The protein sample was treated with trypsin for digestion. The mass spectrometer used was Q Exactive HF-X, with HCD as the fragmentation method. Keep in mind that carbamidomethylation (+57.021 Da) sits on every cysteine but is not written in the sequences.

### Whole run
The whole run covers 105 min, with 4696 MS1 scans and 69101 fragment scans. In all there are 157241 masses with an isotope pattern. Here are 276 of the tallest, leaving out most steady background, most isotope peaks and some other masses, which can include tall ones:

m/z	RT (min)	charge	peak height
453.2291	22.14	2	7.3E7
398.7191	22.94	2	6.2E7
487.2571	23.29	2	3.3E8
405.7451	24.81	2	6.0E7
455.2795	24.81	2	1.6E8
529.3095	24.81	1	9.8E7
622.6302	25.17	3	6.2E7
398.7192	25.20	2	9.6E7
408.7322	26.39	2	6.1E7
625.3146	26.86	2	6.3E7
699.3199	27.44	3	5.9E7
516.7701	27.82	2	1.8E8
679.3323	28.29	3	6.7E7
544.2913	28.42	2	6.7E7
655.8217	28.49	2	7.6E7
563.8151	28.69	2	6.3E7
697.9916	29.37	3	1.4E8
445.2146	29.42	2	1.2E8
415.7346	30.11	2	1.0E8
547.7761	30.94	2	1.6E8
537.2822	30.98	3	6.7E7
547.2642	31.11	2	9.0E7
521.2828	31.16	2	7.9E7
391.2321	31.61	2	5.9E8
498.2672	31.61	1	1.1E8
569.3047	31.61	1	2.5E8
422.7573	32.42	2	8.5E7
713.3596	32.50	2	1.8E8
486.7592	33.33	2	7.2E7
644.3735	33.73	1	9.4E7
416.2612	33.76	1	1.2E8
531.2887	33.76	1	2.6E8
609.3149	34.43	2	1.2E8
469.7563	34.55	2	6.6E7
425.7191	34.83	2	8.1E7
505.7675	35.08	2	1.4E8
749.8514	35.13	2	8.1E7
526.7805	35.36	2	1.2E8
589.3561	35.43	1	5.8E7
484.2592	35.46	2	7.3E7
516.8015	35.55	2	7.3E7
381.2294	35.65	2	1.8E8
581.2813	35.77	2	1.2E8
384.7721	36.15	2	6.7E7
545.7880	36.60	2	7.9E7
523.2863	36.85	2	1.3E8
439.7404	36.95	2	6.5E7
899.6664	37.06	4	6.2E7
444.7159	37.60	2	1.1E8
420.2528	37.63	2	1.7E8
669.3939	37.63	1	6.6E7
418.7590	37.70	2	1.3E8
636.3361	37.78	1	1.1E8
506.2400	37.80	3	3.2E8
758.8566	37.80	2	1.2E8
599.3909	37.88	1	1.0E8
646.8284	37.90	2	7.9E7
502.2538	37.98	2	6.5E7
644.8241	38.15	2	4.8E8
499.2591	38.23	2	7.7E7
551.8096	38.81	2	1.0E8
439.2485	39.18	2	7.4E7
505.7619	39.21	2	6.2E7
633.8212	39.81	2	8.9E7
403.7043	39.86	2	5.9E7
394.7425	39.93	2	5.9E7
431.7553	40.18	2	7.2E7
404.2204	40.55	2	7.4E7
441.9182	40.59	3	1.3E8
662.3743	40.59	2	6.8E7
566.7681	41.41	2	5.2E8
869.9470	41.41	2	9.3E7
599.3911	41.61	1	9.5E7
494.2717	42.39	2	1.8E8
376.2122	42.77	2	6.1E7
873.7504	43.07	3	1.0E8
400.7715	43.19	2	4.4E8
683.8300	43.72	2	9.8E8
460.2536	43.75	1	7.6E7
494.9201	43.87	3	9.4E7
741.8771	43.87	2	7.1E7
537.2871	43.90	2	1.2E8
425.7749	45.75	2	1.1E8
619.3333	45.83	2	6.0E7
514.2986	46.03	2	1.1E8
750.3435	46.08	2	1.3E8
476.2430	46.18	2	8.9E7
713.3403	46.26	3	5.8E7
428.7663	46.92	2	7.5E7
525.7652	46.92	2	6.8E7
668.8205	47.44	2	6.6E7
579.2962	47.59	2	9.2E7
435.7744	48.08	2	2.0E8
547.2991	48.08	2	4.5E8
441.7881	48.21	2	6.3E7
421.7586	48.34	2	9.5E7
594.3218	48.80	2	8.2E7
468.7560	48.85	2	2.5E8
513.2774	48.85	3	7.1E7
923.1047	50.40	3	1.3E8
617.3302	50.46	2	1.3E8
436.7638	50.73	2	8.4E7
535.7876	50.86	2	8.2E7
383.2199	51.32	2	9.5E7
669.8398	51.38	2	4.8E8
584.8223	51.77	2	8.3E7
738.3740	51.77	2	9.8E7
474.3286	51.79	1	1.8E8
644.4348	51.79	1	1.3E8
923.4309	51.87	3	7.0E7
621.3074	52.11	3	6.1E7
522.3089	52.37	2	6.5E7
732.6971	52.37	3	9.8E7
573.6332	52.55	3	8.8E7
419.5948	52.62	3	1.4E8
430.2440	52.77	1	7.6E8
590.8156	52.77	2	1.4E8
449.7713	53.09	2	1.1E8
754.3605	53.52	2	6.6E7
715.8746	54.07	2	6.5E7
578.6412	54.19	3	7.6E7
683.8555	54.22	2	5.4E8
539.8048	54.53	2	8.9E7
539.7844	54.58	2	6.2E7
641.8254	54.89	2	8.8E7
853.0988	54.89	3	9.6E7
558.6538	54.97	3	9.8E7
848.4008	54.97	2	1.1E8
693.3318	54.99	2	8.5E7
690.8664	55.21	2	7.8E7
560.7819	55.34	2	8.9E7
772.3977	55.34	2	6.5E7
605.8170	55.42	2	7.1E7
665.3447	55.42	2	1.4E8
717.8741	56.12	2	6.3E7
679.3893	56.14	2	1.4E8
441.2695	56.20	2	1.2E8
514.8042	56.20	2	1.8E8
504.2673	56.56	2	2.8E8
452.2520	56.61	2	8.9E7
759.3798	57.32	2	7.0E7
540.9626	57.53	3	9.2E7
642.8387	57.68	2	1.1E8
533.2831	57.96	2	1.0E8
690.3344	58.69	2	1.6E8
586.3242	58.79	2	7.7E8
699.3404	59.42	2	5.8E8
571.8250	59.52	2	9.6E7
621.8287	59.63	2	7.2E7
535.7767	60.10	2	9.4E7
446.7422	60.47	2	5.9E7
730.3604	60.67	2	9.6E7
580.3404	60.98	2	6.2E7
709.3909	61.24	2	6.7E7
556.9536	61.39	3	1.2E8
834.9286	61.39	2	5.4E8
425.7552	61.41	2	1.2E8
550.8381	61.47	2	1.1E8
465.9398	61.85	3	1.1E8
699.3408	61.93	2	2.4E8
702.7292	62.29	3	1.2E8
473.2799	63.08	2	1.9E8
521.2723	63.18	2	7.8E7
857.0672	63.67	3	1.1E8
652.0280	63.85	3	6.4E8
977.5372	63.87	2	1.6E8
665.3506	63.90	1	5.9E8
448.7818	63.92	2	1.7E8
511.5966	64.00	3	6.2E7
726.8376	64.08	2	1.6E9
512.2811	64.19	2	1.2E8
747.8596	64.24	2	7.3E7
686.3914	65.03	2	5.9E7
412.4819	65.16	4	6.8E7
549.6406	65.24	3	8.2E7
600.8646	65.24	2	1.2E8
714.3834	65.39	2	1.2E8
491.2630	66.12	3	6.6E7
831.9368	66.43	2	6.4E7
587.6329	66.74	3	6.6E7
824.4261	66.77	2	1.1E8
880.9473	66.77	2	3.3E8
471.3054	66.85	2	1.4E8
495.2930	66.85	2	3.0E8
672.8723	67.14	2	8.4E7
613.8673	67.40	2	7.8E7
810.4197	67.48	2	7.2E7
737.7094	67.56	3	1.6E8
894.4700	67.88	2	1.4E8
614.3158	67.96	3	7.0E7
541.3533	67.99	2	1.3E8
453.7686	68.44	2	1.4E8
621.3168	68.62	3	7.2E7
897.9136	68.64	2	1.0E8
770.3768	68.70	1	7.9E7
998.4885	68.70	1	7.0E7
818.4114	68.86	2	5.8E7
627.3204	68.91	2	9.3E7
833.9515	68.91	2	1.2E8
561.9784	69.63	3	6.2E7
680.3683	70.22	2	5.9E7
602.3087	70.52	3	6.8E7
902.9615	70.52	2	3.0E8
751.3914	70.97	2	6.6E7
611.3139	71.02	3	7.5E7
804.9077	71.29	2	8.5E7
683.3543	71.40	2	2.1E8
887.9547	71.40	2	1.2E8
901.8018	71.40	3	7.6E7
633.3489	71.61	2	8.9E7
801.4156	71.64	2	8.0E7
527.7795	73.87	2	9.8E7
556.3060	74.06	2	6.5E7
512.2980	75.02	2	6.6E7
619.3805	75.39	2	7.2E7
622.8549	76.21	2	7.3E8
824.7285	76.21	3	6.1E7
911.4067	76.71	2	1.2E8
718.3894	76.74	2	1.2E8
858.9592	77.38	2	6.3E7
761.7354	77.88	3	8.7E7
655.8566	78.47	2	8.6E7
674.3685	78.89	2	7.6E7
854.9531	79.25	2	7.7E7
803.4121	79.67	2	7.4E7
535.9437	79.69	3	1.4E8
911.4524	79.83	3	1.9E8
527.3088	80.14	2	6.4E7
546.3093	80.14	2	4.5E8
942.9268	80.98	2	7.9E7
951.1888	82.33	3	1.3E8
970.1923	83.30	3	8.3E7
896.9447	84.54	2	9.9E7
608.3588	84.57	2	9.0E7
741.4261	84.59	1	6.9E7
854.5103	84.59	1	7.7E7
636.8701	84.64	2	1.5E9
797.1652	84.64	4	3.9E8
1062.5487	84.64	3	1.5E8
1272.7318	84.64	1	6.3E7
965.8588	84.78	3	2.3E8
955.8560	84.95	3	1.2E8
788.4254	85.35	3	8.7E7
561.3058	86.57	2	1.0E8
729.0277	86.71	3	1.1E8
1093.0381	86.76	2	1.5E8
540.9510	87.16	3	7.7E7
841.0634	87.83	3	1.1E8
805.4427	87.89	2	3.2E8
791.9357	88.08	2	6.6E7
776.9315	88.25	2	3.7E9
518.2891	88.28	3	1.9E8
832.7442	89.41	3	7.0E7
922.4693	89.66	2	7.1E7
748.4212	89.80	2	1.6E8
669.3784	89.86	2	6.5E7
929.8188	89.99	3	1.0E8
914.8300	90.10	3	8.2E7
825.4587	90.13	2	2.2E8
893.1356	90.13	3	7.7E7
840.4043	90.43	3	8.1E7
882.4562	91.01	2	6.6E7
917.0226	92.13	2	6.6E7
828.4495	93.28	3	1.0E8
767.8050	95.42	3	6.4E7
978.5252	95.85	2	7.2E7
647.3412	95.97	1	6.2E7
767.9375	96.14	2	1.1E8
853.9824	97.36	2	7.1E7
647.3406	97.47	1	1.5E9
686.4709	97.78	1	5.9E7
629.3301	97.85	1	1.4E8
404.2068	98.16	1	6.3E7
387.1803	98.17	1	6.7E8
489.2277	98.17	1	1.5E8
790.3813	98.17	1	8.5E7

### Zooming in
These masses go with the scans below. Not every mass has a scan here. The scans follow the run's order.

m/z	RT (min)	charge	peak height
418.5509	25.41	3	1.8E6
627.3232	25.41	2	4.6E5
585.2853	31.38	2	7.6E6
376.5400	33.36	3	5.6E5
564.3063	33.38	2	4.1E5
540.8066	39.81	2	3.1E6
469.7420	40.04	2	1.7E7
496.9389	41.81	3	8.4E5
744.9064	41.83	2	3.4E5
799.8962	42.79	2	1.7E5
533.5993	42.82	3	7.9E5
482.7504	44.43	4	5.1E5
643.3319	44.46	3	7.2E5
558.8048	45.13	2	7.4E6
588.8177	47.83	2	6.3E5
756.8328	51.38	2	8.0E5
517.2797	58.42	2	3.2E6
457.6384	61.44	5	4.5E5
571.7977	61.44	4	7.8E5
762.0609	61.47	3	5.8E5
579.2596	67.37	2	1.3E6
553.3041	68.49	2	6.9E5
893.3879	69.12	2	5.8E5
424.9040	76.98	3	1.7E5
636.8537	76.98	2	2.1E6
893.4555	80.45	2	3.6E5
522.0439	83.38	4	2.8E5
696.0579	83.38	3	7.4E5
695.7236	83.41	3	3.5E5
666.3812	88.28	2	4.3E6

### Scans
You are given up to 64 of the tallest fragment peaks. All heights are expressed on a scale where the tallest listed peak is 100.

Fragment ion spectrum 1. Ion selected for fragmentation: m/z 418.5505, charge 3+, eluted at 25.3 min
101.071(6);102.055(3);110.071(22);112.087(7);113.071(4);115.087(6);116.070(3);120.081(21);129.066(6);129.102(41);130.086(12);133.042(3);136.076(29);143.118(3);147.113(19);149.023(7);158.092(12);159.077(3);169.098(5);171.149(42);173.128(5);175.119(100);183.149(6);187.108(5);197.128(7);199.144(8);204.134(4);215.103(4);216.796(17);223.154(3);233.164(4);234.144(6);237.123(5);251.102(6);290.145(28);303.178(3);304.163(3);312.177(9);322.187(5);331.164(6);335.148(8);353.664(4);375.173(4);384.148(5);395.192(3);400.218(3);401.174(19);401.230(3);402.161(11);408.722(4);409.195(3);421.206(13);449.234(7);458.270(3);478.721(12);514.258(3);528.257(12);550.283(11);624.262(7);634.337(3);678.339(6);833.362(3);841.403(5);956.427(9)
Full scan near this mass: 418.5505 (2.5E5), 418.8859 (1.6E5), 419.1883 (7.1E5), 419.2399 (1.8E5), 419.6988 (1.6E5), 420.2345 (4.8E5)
Ion assignments: y1 +R = 175.12 | y2 +H = 312.18 | y3 +H = 449.23 | y4 +T = 550.28 | y5 +Q = 678.34 | y6 +Y = 841.40 | y6 2+ = 421.21 | y7 +D = 956.43 | y7 2+ = 478.72 | y8 2+ +V = 528.26 | b2 +VV = 199.14 | y1-NH3 = 158.09 | y5-NH3 2+ = 331.16 | a2 = 171.15 | internal VD-CO = 187.11 | internal VD = 215.10 | immonium Q = 101.07 | immonium H = 110.07 | immonium R-NH3 = 112.09 | immonium Y = 136.08
Assignment: VVVDYQTHHR, probability 99%

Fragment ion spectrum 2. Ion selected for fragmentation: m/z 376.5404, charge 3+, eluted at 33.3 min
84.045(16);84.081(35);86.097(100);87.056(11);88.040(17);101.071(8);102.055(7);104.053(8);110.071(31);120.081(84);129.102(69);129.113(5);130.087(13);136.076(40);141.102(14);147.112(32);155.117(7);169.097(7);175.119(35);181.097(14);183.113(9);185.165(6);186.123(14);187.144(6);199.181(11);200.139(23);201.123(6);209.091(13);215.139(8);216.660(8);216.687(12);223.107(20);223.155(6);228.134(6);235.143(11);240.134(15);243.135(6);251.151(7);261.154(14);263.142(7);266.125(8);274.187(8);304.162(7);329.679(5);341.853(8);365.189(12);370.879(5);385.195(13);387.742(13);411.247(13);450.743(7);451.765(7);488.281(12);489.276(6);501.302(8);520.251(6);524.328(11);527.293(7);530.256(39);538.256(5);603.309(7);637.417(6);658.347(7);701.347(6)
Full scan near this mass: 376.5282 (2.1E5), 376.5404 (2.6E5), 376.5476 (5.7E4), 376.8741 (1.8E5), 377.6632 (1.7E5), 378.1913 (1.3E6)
Ion assignments: y1 +R = 175.12 | y2 +E = 304.16 | y4 +PE = 530.26 | y5 +K = 658.35 | y5 2+ = 329.68 | y7 2+ +LE = 450.74 | b2 +NL = 228.13 | y6-H2O 2+ = 385.20 | a1 = 87.06 | a2 = 200.14 | immonium E-H2O = 84.05 | immonium K-NH3 = 84.08 | immonium L/I = 86.10 | immonium E = 102.06 | immonium R = 129.11
Assignment: NLLEKPEER, probability 98%

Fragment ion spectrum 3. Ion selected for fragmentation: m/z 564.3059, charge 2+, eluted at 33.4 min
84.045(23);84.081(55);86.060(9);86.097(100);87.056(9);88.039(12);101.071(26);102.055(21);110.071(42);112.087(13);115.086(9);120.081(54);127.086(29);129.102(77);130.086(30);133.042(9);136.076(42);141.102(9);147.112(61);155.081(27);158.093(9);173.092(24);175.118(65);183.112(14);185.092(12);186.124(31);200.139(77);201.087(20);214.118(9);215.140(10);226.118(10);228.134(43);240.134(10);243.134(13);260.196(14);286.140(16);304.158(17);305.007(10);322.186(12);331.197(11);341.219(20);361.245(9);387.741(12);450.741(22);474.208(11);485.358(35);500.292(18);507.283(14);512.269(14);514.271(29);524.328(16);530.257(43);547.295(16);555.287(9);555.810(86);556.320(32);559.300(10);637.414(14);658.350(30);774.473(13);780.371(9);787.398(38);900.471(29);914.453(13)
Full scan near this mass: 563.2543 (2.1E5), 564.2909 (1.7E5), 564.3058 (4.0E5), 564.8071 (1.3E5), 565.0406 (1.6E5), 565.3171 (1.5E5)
The same neutral mass as scan 2, in a different charge state and at about the same time. Recurring here: scan 2's b2, y1, y2, y4, y5 and y7 2+.
Ion assignments: y1 +R = 175.12 | y2 +E = 304.16 | y4 +PE = 530.26 | y5 +K = 658.35 | y6 +E = 787.40 | y7 +L = 900.47 | y7 2+ = 450.74 | y8 2+ +L = 507.28 | b2 +NL = 228.13 | b3 +L = 341.22 | y1-NH3 = 158.09 | a1 = 87.06 | a2 = 200.14 | immonium E-H2O = 84.05 | immonium K-NH3 = 84.08 | immonium L/I = 86.10 | immonium E = 102.06 | immonium R-NH3 = 112.09
Assignment: NLLEKPEER, probability 99%

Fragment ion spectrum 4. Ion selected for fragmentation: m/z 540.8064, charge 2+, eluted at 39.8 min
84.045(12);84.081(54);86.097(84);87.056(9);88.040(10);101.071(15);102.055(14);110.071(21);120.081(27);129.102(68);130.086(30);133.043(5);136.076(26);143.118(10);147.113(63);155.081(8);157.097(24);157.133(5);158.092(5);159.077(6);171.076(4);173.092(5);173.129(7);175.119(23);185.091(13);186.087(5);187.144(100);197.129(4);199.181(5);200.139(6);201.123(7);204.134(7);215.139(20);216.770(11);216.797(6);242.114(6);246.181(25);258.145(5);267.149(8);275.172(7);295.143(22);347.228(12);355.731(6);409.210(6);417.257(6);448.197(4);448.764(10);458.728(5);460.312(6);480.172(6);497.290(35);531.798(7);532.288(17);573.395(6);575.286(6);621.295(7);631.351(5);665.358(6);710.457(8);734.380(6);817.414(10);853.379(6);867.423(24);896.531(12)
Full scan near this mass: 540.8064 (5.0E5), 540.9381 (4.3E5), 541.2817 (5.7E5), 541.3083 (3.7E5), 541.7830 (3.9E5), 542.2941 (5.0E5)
Ion assignments: y1 +K = 147.11 | y2 +V = 246.18 | y3 +T = 347.23 | y4 +I = 460.31 | y5 +L = 573.40 | y6 +H = 710.46 | y6 2+ = 355.73 | y8 +GE = 896.53 | y8 2+ = 448.76 | y9 2+ +P = 497.29 | b2 +SP = 185.09 | b3 +G = 242.11 | b6 +EHL = 621.30 | b7 +I = 734.38 | y1-H2O = 129.10 | y1-NH3 = 130.09 | b8-H2O = 817.41 | b8-H2O 2+ = 409.21 | a2 = 157.10 | parent-H2O 2+ = 531.80 | parent-NH3 2+ = 532.29 | internal PG = 155.08 | internal TV-CO = 173.13 | internal IT-CO = 187.14 | internal IT-H2O = 197.13 | internal TV = 201.12 | internal IT = 215.14 | immonium E-H2O = 84.05 | immonium K-NH3 = 84.08 | immonium L/I = 86.10 | immonium E = 102.06 | immonium H = 110.07
Assignment: SPGEHLITVK, probability 99%

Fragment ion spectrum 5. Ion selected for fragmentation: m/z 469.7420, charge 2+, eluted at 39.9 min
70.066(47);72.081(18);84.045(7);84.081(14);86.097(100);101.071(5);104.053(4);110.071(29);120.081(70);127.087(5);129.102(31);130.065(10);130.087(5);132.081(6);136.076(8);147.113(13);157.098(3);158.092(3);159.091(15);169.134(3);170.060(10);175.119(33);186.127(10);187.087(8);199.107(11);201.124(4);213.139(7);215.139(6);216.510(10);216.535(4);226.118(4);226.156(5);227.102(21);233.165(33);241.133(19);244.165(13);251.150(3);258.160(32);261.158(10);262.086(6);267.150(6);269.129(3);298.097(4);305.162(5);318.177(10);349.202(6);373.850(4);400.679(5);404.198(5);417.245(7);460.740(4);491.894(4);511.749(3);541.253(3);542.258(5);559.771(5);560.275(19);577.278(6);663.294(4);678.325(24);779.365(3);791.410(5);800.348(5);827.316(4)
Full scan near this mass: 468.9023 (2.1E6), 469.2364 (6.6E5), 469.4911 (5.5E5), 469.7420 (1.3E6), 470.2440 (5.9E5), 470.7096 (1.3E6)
Ion assignments: y1 +K = 147.11 | y3 +GN = 318.18 | y4 +V = 417.25 | y5 +C = 577.28 | y7 +LT = 791.41 | b2 +FL = 261.16 | b6 = 678.33 | y1-H2O = 129.10 | y1-NH3 = 130.09 | a2 = 233.17 | parent-H2O 2+ = 460.74 | immonium V = 72.08 | immonium K-NH3 = 84.08 | immonium L/I = 86.10 | immonium F = 120.08
Assignment: FLTCVGNK, probability 99%

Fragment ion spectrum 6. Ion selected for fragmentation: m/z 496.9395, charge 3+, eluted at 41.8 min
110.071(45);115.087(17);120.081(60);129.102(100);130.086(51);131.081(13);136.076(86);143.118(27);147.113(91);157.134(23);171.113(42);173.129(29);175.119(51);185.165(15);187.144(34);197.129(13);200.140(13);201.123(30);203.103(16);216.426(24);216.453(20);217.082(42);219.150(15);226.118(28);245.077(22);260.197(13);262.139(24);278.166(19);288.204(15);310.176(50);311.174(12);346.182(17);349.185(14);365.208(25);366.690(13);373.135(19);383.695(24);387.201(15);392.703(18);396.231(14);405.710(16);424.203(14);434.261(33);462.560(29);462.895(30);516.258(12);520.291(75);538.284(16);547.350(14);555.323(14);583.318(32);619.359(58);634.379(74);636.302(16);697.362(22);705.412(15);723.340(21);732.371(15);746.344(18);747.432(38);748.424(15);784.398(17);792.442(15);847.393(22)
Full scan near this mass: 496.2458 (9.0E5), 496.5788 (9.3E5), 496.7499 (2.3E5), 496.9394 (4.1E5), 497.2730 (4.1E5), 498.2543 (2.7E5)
Ion assignments: y1 +K = 147.11 | y2 +L = 260.20 | y4 +SS = 434.26 | y5 +L = 547.35 | y6 +S = 634.38 | y7 +A = 705.41 | y8 +S = 792.44 | b3 +TER = 387.20 | b5 +PV = 583.32 | b6 +N = 697.36 | b6 2+ = 349.19 | b7 +S = 784.40 | b7 2+ = 392.70 | y1-H2O = 129.10 | y1-NH3 = 130.09 | b7-H2O 2+ = 383.70 | a2 = 203.10 | a5 = 555.32 | internal PVN = 311.17
Assignment: TERPVNSASLSSLK, probability 99%

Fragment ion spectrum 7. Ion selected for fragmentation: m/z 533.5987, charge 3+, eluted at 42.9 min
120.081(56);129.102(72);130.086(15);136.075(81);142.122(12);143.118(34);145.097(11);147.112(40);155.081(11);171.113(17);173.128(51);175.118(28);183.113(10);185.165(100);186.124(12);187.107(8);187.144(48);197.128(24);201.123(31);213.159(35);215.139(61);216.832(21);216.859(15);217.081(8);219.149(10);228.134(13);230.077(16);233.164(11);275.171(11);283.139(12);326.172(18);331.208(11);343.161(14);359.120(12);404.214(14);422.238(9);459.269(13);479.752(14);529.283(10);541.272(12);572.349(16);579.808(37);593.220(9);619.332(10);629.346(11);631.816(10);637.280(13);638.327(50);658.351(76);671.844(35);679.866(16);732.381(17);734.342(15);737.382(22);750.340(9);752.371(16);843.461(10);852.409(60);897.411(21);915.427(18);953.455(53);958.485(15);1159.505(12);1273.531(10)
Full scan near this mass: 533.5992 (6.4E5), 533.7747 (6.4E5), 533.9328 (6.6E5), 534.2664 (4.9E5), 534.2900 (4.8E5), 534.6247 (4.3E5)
Ion assignments: y1 +K = 147.11 | y3 +GA = 275.17 | y4 +E = 404.21 | y5 +H = 541.27 | y6 +P = 638.33 | y7 +N = 752.37 | y8 +Y = 915.43 | y10 +DE = 1159.51 | y11 +N = 1273.53 | y11 2+ = 637.28 | b2 +LV = 213.16 | y1-H2O = 129.10 | y1-NH3 = 130.09 | y2-NH3 = 201.12 | y8-H2O = 897.41 | y13-H2O 2+ = 734.34 | a2 = 185.17 | internal IND = 343.16 | internal NDE = 359.12 | immonium Y = 136.08
Assignment: LVINDEYNPHEGAK, probability 99%
Likely co-fragmented peptide: GDYCIQVGR/2 at m/z 534.25, with y1 = 175.12 | y3 = 331.21 | y4 = 459.27 | y5 = 572.35 | y6 = 732.38

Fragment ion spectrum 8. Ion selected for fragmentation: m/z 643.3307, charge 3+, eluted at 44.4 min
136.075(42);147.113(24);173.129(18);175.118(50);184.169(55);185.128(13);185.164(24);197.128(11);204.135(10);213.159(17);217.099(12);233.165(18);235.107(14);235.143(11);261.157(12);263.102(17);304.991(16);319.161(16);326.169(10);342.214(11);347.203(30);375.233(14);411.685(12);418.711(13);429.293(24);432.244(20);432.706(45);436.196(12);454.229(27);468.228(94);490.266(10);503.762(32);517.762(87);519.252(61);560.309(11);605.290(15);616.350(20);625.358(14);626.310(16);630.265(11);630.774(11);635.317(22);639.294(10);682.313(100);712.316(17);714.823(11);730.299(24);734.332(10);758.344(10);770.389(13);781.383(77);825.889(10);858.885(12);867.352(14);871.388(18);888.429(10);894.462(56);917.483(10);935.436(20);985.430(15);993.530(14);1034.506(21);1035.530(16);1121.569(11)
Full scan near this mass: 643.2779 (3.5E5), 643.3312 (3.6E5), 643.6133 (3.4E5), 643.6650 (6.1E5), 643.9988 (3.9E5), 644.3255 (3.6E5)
Ion assignments: nothing assigned
Assignment: unidentified

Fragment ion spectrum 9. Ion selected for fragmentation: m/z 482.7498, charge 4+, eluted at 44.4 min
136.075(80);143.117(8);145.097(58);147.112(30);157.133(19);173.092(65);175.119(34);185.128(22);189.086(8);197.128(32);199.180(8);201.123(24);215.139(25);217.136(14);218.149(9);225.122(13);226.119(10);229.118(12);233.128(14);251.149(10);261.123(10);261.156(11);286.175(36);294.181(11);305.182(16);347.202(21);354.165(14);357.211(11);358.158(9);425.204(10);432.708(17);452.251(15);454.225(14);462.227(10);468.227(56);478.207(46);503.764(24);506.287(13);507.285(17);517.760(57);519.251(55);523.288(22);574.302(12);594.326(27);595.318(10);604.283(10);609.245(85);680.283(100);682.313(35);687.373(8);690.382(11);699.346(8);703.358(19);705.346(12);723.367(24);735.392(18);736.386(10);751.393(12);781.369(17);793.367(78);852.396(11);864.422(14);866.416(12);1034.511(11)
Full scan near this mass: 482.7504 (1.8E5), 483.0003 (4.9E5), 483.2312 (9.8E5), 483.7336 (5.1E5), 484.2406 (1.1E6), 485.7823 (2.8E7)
Ion assignments: nothing assigned
Assignment: unassigned

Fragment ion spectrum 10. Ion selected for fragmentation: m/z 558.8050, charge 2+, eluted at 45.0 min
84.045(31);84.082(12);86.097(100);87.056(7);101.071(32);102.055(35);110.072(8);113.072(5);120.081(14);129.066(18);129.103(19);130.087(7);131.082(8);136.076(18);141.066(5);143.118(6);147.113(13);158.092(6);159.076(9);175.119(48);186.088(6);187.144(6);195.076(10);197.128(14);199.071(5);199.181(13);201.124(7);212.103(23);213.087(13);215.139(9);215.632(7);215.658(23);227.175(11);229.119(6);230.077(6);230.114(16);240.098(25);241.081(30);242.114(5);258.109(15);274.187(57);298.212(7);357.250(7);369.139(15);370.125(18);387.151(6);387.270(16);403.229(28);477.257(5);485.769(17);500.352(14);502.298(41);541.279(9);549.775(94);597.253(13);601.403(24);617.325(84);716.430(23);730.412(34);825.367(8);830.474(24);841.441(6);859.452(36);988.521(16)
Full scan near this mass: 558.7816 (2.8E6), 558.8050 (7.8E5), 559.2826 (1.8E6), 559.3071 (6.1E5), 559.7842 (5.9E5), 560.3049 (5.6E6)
Ion assignments: nothing assigned
Assignment: unknown

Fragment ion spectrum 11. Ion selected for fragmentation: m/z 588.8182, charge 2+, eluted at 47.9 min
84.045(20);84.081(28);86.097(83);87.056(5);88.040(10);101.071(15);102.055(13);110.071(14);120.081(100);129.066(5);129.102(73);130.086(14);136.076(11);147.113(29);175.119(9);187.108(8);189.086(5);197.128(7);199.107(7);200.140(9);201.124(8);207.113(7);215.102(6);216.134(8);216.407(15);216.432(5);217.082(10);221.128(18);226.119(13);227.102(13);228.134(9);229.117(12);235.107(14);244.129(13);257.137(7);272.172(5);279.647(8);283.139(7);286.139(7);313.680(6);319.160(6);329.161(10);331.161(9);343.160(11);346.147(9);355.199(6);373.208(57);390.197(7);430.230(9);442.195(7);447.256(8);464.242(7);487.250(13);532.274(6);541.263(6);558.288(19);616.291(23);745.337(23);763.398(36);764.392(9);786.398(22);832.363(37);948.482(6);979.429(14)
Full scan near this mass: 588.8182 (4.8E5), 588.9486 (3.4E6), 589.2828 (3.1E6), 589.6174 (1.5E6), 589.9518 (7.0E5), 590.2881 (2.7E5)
Ion assignments: y1 +K = 147.11 | y3 +GD = 319.16 | y4 +A = 390.20 | y7 +PYL = 763.40 | y10 2+ +GDK = 532.27 | b3 +LGD = 286.14 | y1-H2O = 129.10 | y1-NH3 = 130.09 | y2-H2O = 244.13 | immonium K-NH3 = 84.08 | immonium L/I = 86.10 | immonium D = 88.04 | immonium Y = 136.08
Assignment: LGDKPYLAGDK, probability 90%

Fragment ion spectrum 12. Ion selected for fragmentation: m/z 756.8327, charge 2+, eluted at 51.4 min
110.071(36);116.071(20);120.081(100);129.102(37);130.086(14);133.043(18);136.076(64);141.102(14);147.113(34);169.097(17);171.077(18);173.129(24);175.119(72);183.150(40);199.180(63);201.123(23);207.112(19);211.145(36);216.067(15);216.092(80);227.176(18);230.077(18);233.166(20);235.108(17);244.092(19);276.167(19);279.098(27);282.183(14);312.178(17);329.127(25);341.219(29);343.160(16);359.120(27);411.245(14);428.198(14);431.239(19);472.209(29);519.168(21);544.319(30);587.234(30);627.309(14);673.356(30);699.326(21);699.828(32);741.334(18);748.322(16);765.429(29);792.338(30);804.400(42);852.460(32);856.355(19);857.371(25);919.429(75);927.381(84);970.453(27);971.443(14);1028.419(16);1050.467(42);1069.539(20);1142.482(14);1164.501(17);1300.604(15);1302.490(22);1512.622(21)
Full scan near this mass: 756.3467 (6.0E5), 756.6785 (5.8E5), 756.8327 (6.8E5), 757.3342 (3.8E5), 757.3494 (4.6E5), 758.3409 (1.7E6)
Ion assignments: y1 +R = 175.12 | y3 +QQ = 431.24 | y4 +L = 544.32 | y5 +E = 673.36 | y6 +M = 804.40 | y7 +D = 919.43 | y8 +M = 1050.47 | y9 +N = 1164.50 | b2 +FS = 235.11 | a2 = 207.11 | parent-NH3 2+ = 748.32 | immonium F = 120.08
Assignment: FSNNMDMELQQR, probability 99%
Likely co-fragmented peptide: ILDNEVAPICNTPQDDCHR/3 at m/z 756.35, with b2 = 227.18 | y2 = 312.18 | y3 = 472.21 | y4 = 587.23 | y8 = 1028.42 | y10 = 1302.49 | y12 = 1512.62

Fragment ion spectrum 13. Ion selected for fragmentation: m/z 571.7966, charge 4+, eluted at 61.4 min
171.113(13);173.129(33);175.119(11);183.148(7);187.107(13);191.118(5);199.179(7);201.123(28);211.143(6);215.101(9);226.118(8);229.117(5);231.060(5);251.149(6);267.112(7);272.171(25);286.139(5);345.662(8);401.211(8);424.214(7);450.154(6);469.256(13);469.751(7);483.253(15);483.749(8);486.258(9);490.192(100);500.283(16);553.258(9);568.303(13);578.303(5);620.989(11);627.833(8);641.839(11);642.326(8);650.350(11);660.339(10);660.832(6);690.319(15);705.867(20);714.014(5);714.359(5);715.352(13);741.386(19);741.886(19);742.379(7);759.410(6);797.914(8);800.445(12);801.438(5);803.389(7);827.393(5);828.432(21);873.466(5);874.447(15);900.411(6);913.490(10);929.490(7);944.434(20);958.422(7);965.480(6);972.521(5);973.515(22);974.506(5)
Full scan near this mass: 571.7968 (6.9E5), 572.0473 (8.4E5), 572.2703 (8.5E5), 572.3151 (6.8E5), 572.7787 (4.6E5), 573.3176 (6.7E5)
Ion assignments: y3 +YNK = 424.21 | y4 +E = 553.26 | y5 +H = 690.32 | y5 2+ = 345.66 | y6 +L = 803.39 | y7 +A = 874.45 | y11 2+ = 660.34 | y12 3+ +H = 486.26 | b6 = 715.35 | b7 +L = 828.43 | b8 +H = 965.48 | b8 2+ = 483.25 | b10 2+ +LG = 568.30 | b11 2+ +F = 641.84 | b12 2+ +Q = 705.87 | b13 2+ +A = 741.39 | b14 2+ +L = 797.91 | b16 3+ +HE = 620.99 | a7 = 800.45 | b13 2+ isotope = 741.89
Assignment: FDRPAQLHLGFQALHEYNK, probability 99%

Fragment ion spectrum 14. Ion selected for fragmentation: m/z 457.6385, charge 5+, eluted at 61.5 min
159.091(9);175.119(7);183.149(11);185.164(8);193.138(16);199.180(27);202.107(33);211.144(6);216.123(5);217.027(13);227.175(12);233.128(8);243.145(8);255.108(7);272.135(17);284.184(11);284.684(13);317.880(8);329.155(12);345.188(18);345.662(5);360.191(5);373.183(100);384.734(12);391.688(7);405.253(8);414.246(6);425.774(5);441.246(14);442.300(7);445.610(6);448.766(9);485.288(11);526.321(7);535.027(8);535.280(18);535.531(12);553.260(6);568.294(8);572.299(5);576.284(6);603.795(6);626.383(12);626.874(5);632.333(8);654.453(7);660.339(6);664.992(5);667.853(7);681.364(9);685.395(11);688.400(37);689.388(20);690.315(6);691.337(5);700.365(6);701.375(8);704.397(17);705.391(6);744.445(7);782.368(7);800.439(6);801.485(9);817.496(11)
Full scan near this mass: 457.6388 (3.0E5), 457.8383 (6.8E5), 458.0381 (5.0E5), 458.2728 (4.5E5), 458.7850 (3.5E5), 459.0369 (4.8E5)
The same neutral mass as scan 13, at another charge and at about the same time. Shared peaks include that scan's b10 2+, y4, y5, y5 2+ and y11 2+.
Ion assignments: y4 = 553.26 | y5 +H = 690.32 | y5 2+ = 345.66 | y10 2+ = 603.80 | y11 2+ +L = 660.34 | b9 3+ = 360.19 | b10 2+ +G = 568.29 | y2-H2O = 243.15
Assignment: FDRPAQLHLGFQALHEYNK, probability 90%

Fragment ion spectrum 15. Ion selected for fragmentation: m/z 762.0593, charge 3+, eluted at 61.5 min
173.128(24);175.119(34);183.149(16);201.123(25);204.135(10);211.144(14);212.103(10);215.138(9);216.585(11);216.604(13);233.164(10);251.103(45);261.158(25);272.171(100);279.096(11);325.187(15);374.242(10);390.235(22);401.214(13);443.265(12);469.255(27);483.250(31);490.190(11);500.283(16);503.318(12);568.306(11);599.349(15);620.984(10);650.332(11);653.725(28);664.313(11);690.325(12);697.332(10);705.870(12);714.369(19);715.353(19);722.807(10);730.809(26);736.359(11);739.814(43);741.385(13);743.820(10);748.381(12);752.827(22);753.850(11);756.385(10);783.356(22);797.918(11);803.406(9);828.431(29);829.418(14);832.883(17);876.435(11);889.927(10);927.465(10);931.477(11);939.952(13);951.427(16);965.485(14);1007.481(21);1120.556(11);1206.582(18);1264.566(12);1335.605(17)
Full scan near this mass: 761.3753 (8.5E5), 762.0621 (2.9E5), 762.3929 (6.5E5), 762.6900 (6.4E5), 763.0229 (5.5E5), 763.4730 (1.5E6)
Same neutral mass as scan 13, in a different charge state and at about the same time. Shared peaks include scan 13's b8, b8 2+, b10 2+, b12 2+, b13 2+, b14 2+, y5 and y6.
Ion assignments: y2 +NK = 261.16 | y5 +HEY = 690.33 | y6 +L = 803.41 | y10 = 1206.58 | b6 = 715.35 | b7 +L = 828.43 | b8 +H = 965.49 | b8 2+ = 483.25 | b10 2+ +LG = 568.31 | b12 2+ +FQ = 705.87 | b13 2+ +A = 741.39 | b14 2+ +L = 797.92 | y15-NH3 2+ = 876.44 | b6-H2O = 697.33 | parent-NH3 3+ = 756.39
Assignment: FDRPAQLHLGFQALHEYNK, probability 99%

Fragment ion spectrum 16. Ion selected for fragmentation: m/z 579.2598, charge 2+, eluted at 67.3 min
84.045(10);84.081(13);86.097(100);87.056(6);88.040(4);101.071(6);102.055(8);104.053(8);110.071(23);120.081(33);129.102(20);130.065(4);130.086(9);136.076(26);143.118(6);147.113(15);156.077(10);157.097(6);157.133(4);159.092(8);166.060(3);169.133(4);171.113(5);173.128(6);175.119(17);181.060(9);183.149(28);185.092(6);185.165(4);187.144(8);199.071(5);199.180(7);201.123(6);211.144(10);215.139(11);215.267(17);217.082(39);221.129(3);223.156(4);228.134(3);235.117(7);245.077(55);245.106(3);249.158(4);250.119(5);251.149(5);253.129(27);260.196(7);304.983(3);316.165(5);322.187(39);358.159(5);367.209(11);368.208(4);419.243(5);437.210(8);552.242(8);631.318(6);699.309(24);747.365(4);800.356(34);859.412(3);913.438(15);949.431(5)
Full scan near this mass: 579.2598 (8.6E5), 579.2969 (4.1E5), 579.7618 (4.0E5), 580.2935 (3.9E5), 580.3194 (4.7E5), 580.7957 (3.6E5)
Ion assignments: y1 +R = 175.12 | y2 +F = 322.19 | y3 +D = 437.21 | y4 +D = 552.24 | y5 +F = 699.31 | y6 +T = 800.36 | y7 +L = 913.44 | b2 +DE = 245.08 | b3 +L = 358.16 | a1 = 88.04 | a2 = 217.08 | internal LT-CO = 187.14 | internal LT = 215.14 | immonium E-H2O = 84.05 | immonium L/I = 86.10 | immonium E = 102.06 | immonium F = 120.08
Assignment: DELTFDDFR, probability 99%

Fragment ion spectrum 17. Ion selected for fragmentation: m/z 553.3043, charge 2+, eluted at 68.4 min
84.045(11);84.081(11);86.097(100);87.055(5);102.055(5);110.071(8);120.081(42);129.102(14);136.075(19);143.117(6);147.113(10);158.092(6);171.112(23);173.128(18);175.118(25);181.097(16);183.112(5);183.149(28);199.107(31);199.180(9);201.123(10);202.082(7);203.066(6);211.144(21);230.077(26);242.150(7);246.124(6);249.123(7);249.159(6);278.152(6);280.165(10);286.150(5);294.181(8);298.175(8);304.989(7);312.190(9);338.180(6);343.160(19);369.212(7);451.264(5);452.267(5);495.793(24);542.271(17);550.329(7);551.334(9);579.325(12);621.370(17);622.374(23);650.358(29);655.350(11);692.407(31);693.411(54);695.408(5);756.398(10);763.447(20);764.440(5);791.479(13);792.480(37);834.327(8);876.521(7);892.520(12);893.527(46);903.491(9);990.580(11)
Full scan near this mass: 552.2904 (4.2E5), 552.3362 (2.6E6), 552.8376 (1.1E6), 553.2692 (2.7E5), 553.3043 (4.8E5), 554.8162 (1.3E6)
Ion assignments: y1 +R = 175.12 | y4 +YIQ = 579.33 | y5 +A = 650.36 | y6 +L = 763.45 | y7 +L = 876.52 | b2 +ND = 230.08 | b3 +L = 343.16 | y1-NH3 = 158.09 | y2-NH3 = 286.15 | a1 = 87.06 | a2 = 202.08 | immonium Q-NH3 = 84.05 | immonium L/I = 86.10 | immonium Y = 136.08
Assignment: NDLLAYIQR, probability 98%
Likely co-fragmented peptide: LPTVAAVIYR/2 at m/z 551.83, with b2 = 211.14 | b3 = 312.19 | y2 = 338.18 | y3 = 451.26 | y4 = 550.33 | y5 = 621.37 | y6 = 692.41 | y7 = 791.48 | y8 = 892.52

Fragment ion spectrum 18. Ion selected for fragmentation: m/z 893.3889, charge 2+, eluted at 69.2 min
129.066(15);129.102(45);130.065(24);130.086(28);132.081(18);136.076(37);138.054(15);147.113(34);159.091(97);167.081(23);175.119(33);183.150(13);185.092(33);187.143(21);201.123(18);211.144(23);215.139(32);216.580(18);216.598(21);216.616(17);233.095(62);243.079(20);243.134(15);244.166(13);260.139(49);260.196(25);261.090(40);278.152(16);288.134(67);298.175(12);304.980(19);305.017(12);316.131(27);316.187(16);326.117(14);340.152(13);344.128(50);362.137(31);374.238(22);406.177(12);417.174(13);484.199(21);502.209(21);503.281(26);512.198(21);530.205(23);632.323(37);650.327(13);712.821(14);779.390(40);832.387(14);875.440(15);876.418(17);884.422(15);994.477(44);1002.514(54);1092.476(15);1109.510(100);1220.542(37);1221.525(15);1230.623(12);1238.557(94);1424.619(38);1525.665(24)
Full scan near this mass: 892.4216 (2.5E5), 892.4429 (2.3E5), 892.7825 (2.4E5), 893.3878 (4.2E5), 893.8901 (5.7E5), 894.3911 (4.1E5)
Ion assignments: y1 +K = 147.11 | y2 +L = 260.20 | y3 +N = 374.24 | y4 +E = 503.28 | y5 +E = 632.32 | y6 +F = 779.39 | y8 +TN = 994.48 | y9 +D = 1109.51 | y10 +E = 1238.56 | y11 +W = 1424.62 | y11 2+ = 712.82 | y12 +T = 1525.67 | b2 +EM = 261.09 | b3 +T = 362.14 | y1-H2O = 129.10 | y1-NH3 = 130.09 | y7-NH3 = 876.42 | y9-NH3 = 1092.48 | y10-H2O = 1220.54 | y10-NH3 = 1221.53 | b2-H2O = 243.08 | b3-H2O = 344.13 | b4-H2O = 530.21 | a2 = 233.10 | internal TW-CO = 260.14 | internal TW = 288.13 | internal WE = 316.13 | internal TWE = 417.17 | immonium W = 159.09
Assignment: EMTWEDTNFEENLK, probability 99%

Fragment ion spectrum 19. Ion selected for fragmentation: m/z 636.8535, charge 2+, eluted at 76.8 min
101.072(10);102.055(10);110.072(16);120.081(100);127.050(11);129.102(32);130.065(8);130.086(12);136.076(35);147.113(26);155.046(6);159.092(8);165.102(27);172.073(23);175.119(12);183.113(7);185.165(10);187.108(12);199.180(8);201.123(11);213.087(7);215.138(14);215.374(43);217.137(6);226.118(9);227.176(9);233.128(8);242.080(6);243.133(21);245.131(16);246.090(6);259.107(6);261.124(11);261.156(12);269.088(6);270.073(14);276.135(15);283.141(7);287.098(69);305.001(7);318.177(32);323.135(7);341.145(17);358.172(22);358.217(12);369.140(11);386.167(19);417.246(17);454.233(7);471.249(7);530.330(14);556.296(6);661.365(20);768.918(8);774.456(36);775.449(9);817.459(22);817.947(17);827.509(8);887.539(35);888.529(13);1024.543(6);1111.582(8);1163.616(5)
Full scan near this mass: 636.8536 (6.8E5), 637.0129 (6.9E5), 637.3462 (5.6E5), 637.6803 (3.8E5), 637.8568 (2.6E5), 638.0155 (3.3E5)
Ion assignments: y1 +K = 147.11 | y2 +N = 261.16 | y3 +G = 318.18 | y4 +V = 417.25 | y5 +L = 530.33 | y6 +M = 661.37 | y7 +I = 774.46 | y8 +I = 887.54 | b2 +GN = 172.07 | b3 +D = 287.10 | b4 +V = 386.17 | y1-H2O = 129.10 | y1-NH3 = 130.09 | b2-NH3 = 155.05 | b3-H2O = 269.09 | b3-NH3 = 270.07 | b4-NH3 = 369.14 | a4 = 358.17 | internal IIM = 358.22
Assignment: GNDVIIMLVGNK, probability 99%

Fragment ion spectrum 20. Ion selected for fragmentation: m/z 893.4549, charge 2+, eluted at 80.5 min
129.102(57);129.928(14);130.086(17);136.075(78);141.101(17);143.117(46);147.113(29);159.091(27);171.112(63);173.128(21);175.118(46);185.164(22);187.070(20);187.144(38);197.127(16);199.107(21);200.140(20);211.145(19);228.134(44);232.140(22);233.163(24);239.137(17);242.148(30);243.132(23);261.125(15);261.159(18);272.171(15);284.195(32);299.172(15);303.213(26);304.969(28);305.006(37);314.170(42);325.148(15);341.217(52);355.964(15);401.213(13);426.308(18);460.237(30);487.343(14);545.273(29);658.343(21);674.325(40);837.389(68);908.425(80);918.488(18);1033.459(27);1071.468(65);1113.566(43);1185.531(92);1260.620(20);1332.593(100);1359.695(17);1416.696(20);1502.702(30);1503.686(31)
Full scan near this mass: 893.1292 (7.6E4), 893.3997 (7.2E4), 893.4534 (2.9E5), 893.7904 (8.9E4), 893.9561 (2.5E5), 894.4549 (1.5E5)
Ion assignments: y1 +R = 175.12 | y2 +G = 232.14 | y5 +AQN = 545.27 | y6 +E = 674.33 | y7 +Y = 837.39 | y8 +A = 908.43 | y9 +Y = 1071.47 | y10 +N = 1185.53 | y11 +F = 1332.59 | y13 +GL = 1502.70 | b2 +AV = 171.11 | b3 +L = 284.20 | b4 +G = 341.22 | a2 = 143.12 | internal LF-CO = 233.16 | internal LF = 261.16 | immonium Y = 136.08
Assignment: AVLGLFNYAYEAQNGR, probability 99%

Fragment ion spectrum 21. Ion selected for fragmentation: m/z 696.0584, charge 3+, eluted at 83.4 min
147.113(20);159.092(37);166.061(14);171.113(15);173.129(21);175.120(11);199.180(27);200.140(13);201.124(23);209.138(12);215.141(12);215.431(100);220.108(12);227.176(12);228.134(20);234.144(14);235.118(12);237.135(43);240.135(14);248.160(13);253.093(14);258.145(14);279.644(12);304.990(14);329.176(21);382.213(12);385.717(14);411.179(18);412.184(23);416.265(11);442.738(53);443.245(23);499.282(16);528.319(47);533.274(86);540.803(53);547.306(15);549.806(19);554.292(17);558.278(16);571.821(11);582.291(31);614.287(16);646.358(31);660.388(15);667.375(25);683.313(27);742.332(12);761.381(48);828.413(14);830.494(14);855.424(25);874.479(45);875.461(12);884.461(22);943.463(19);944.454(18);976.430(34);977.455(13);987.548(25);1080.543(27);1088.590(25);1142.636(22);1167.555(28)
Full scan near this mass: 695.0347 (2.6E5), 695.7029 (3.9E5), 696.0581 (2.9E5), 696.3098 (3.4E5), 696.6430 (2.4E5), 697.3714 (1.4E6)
Ion assignments: y1 +K = 147.11 | y2 +T = 248.16 | y5 +PGM = 533.27 | y6 +L = 646.36 | y7 +D = 761.38 | y8 +I = 874.48 | y9 +L = 987.55 | y10 +T = 1088.59 | b2 +VH = 237.14 | b5 +SPH = 558.28 | b5 2+ = 279.64 | b6 2+ +V = 329.18 | b7 2+ +L = 385.72 | b8 +N = 884.46 | b8 2+ = 442.74 | b9 2+ +L = 499.28 | b10 2+ +T = 549.81 | b10-H2O 2+ = 540.80 | a2 = 209.14
Assignment: VHSPHVLNLTLIDLPGMTK via the M+1 peak, probability 99%

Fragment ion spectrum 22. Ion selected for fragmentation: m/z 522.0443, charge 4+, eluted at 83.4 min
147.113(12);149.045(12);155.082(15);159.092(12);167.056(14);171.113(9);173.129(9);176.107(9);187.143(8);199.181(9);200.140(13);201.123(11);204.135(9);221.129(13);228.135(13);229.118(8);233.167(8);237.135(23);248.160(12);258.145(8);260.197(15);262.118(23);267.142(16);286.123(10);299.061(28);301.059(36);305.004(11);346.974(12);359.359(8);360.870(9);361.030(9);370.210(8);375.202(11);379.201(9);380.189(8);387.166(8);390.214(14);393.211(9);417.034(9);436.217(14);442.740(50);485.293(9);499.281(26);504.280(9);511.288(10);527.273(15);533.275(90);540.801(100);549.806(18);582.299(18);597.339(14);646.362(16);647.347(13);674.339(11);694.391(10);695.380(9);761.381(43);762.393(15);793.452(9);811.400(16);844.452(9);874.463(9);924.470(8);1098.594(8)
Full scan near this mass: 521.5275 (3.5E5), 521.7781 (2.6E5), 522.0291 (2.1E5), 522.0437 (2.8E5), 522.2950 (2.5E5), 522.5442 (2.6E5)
Ion assignments: y1 +K = 147.11 | y2 +T = 248.16 | y3 +M = 379.20 | y4 +G = 436.22 | y5 +P = 533.28 | y5 2+ = 267.14 | y6 +L = 646.36 | y7 +D = 761.38 | y8 +I = 874.46 | b2 +VH = 237.14 | b8 2+ = 442.74 | b9 2+ +L = 499.28 | b10 +T = 1098.59 | b10 2+ = 549.81 | b10-H2O 2+ = 540.80 | b11-H2O 2+ = 597.34 | internal PG = 155.08 | internal LN-CO = 200.14 | internal ID-CO = 201.12 | internal LN = 228.14 | internal ID = 229.12 | internal PGM = 286.12
Assignment: VHSPHVLNLTLIDLPGMTK, probability 99%

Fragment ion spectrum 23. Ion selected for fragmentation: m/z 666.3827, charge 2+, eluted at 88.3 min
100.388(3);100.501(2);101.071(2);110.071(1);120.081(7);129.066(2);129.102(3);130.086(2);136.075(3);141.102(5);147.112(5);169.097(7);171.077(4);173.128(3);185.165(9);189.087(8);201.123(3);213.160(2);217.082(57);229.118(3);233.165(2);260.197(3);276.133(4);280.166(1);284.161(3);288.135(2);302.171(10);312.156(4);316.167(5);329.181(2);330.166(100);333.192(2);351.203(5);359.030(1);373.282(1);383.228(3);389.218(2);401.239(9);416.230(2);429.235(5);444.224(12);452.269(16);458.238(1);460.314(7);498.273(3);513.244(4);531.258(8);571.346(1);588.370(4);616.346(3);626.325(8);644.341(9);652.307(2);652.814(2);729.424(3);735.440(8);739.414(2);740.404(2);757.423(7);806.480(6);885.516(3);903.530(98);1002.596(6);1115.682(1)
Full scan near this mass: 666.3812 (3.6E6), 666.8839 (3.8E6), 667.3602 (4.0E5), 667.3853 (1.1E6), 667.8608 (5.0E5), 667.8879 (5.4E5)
Ion assignments: y1 +K = 147.11 | y2 +L = 260.20 | y3 +L = 373.28 | y4 +S = 460.31 | y5 +Q = 588.37 | y6 +F = 735.44 | y7 +A = 806.48 | y8 +P = 903.53 | y8 2+ = 452.27 | y9 +V = 1002.60 | y10 +L = 1115.68 | b2 +TD = 217.08 | b3 +L = 330.17 | b4 +V = 429.24 | y1-H2O = 129.10 | y1-NH3 = 130.09 | y5-NH3 = 571.35 | y8-H2O = 885.52 | b3-H2O = 312.16 | a2 = 189.09 | a3 = 302.17 | a4 = 401.24 | internal PA-CO = 141.10 | internal PA = 169.10 | internal SL-CO = 173.13 | internal LV-CO = 185.17 | internal SL = 201.12 | internal LV = 213.16 | internal DL = 229.12 | internal FQ = 276.13 | internal PAF = 316.17 | internal QSL = 329.18 | internal PAFQ = 444.22 | internal PAFQS = 531.26 | internal PAFQSL = 644.34 | immonium Q = 101.07 | immonium F = 120.08
Assignment: TDLVPAFQSLLK, probability 99%

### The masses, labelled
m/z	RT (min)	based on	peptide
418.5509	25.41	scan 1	VVVDYQTHHR
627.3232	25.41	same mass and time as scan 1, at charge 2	VVVDYQTHHR
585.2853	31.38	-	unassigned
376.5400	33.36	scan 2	NLLEKPEER
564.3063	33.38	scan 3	NLLEKPEER
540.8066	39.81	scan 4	SPGEHLITVK
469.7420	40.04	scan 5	FLTCVGNK
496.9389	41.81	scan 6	TERPVNSASLSSLK
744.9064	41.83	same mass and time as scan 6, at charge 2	TERPVNSASLSSLK
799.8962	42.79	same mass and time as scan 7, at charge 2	LVINDEYNPHEGAK
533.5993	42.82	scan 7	LVINDEYNPHEGAK
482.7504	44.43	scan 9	unassigned
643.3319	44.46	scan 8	unassigned
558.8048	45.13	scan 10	unassigned
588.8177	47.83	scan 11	LGDKPYLAGDK
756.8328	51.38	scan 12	FSNNMDMELQQR
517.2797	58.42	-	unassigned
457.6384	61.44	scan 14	FDRPAQLHLGFQALHEYNK
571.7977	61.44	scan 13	FDRPAQLHLGFQALHEYNK
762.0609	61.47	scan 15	FDRPAQLHLGFQALHEYNK
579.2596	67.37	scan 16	DELTFDDFR
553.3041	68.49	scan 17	NDLLAYIQR
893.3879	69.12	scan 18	EMTWEDTNFEENLK
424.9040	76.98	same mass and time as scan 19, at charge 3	GNDVIIMLVGNK
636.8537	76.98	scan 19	GNDVIIMLVGNK
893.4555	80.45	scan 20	AVLGLFNYAYEAQNGR
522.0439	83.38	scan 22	VHSPHVLNLTLIDLPGMTK
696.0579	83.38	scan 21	VHSPHVLNLTLIDLPGMTK via the M+1 peak
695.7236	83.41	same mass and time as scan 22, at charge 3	VHSPHVLNLTLIDLPGMTK
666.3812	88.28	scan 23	TDLVPAFQSLLK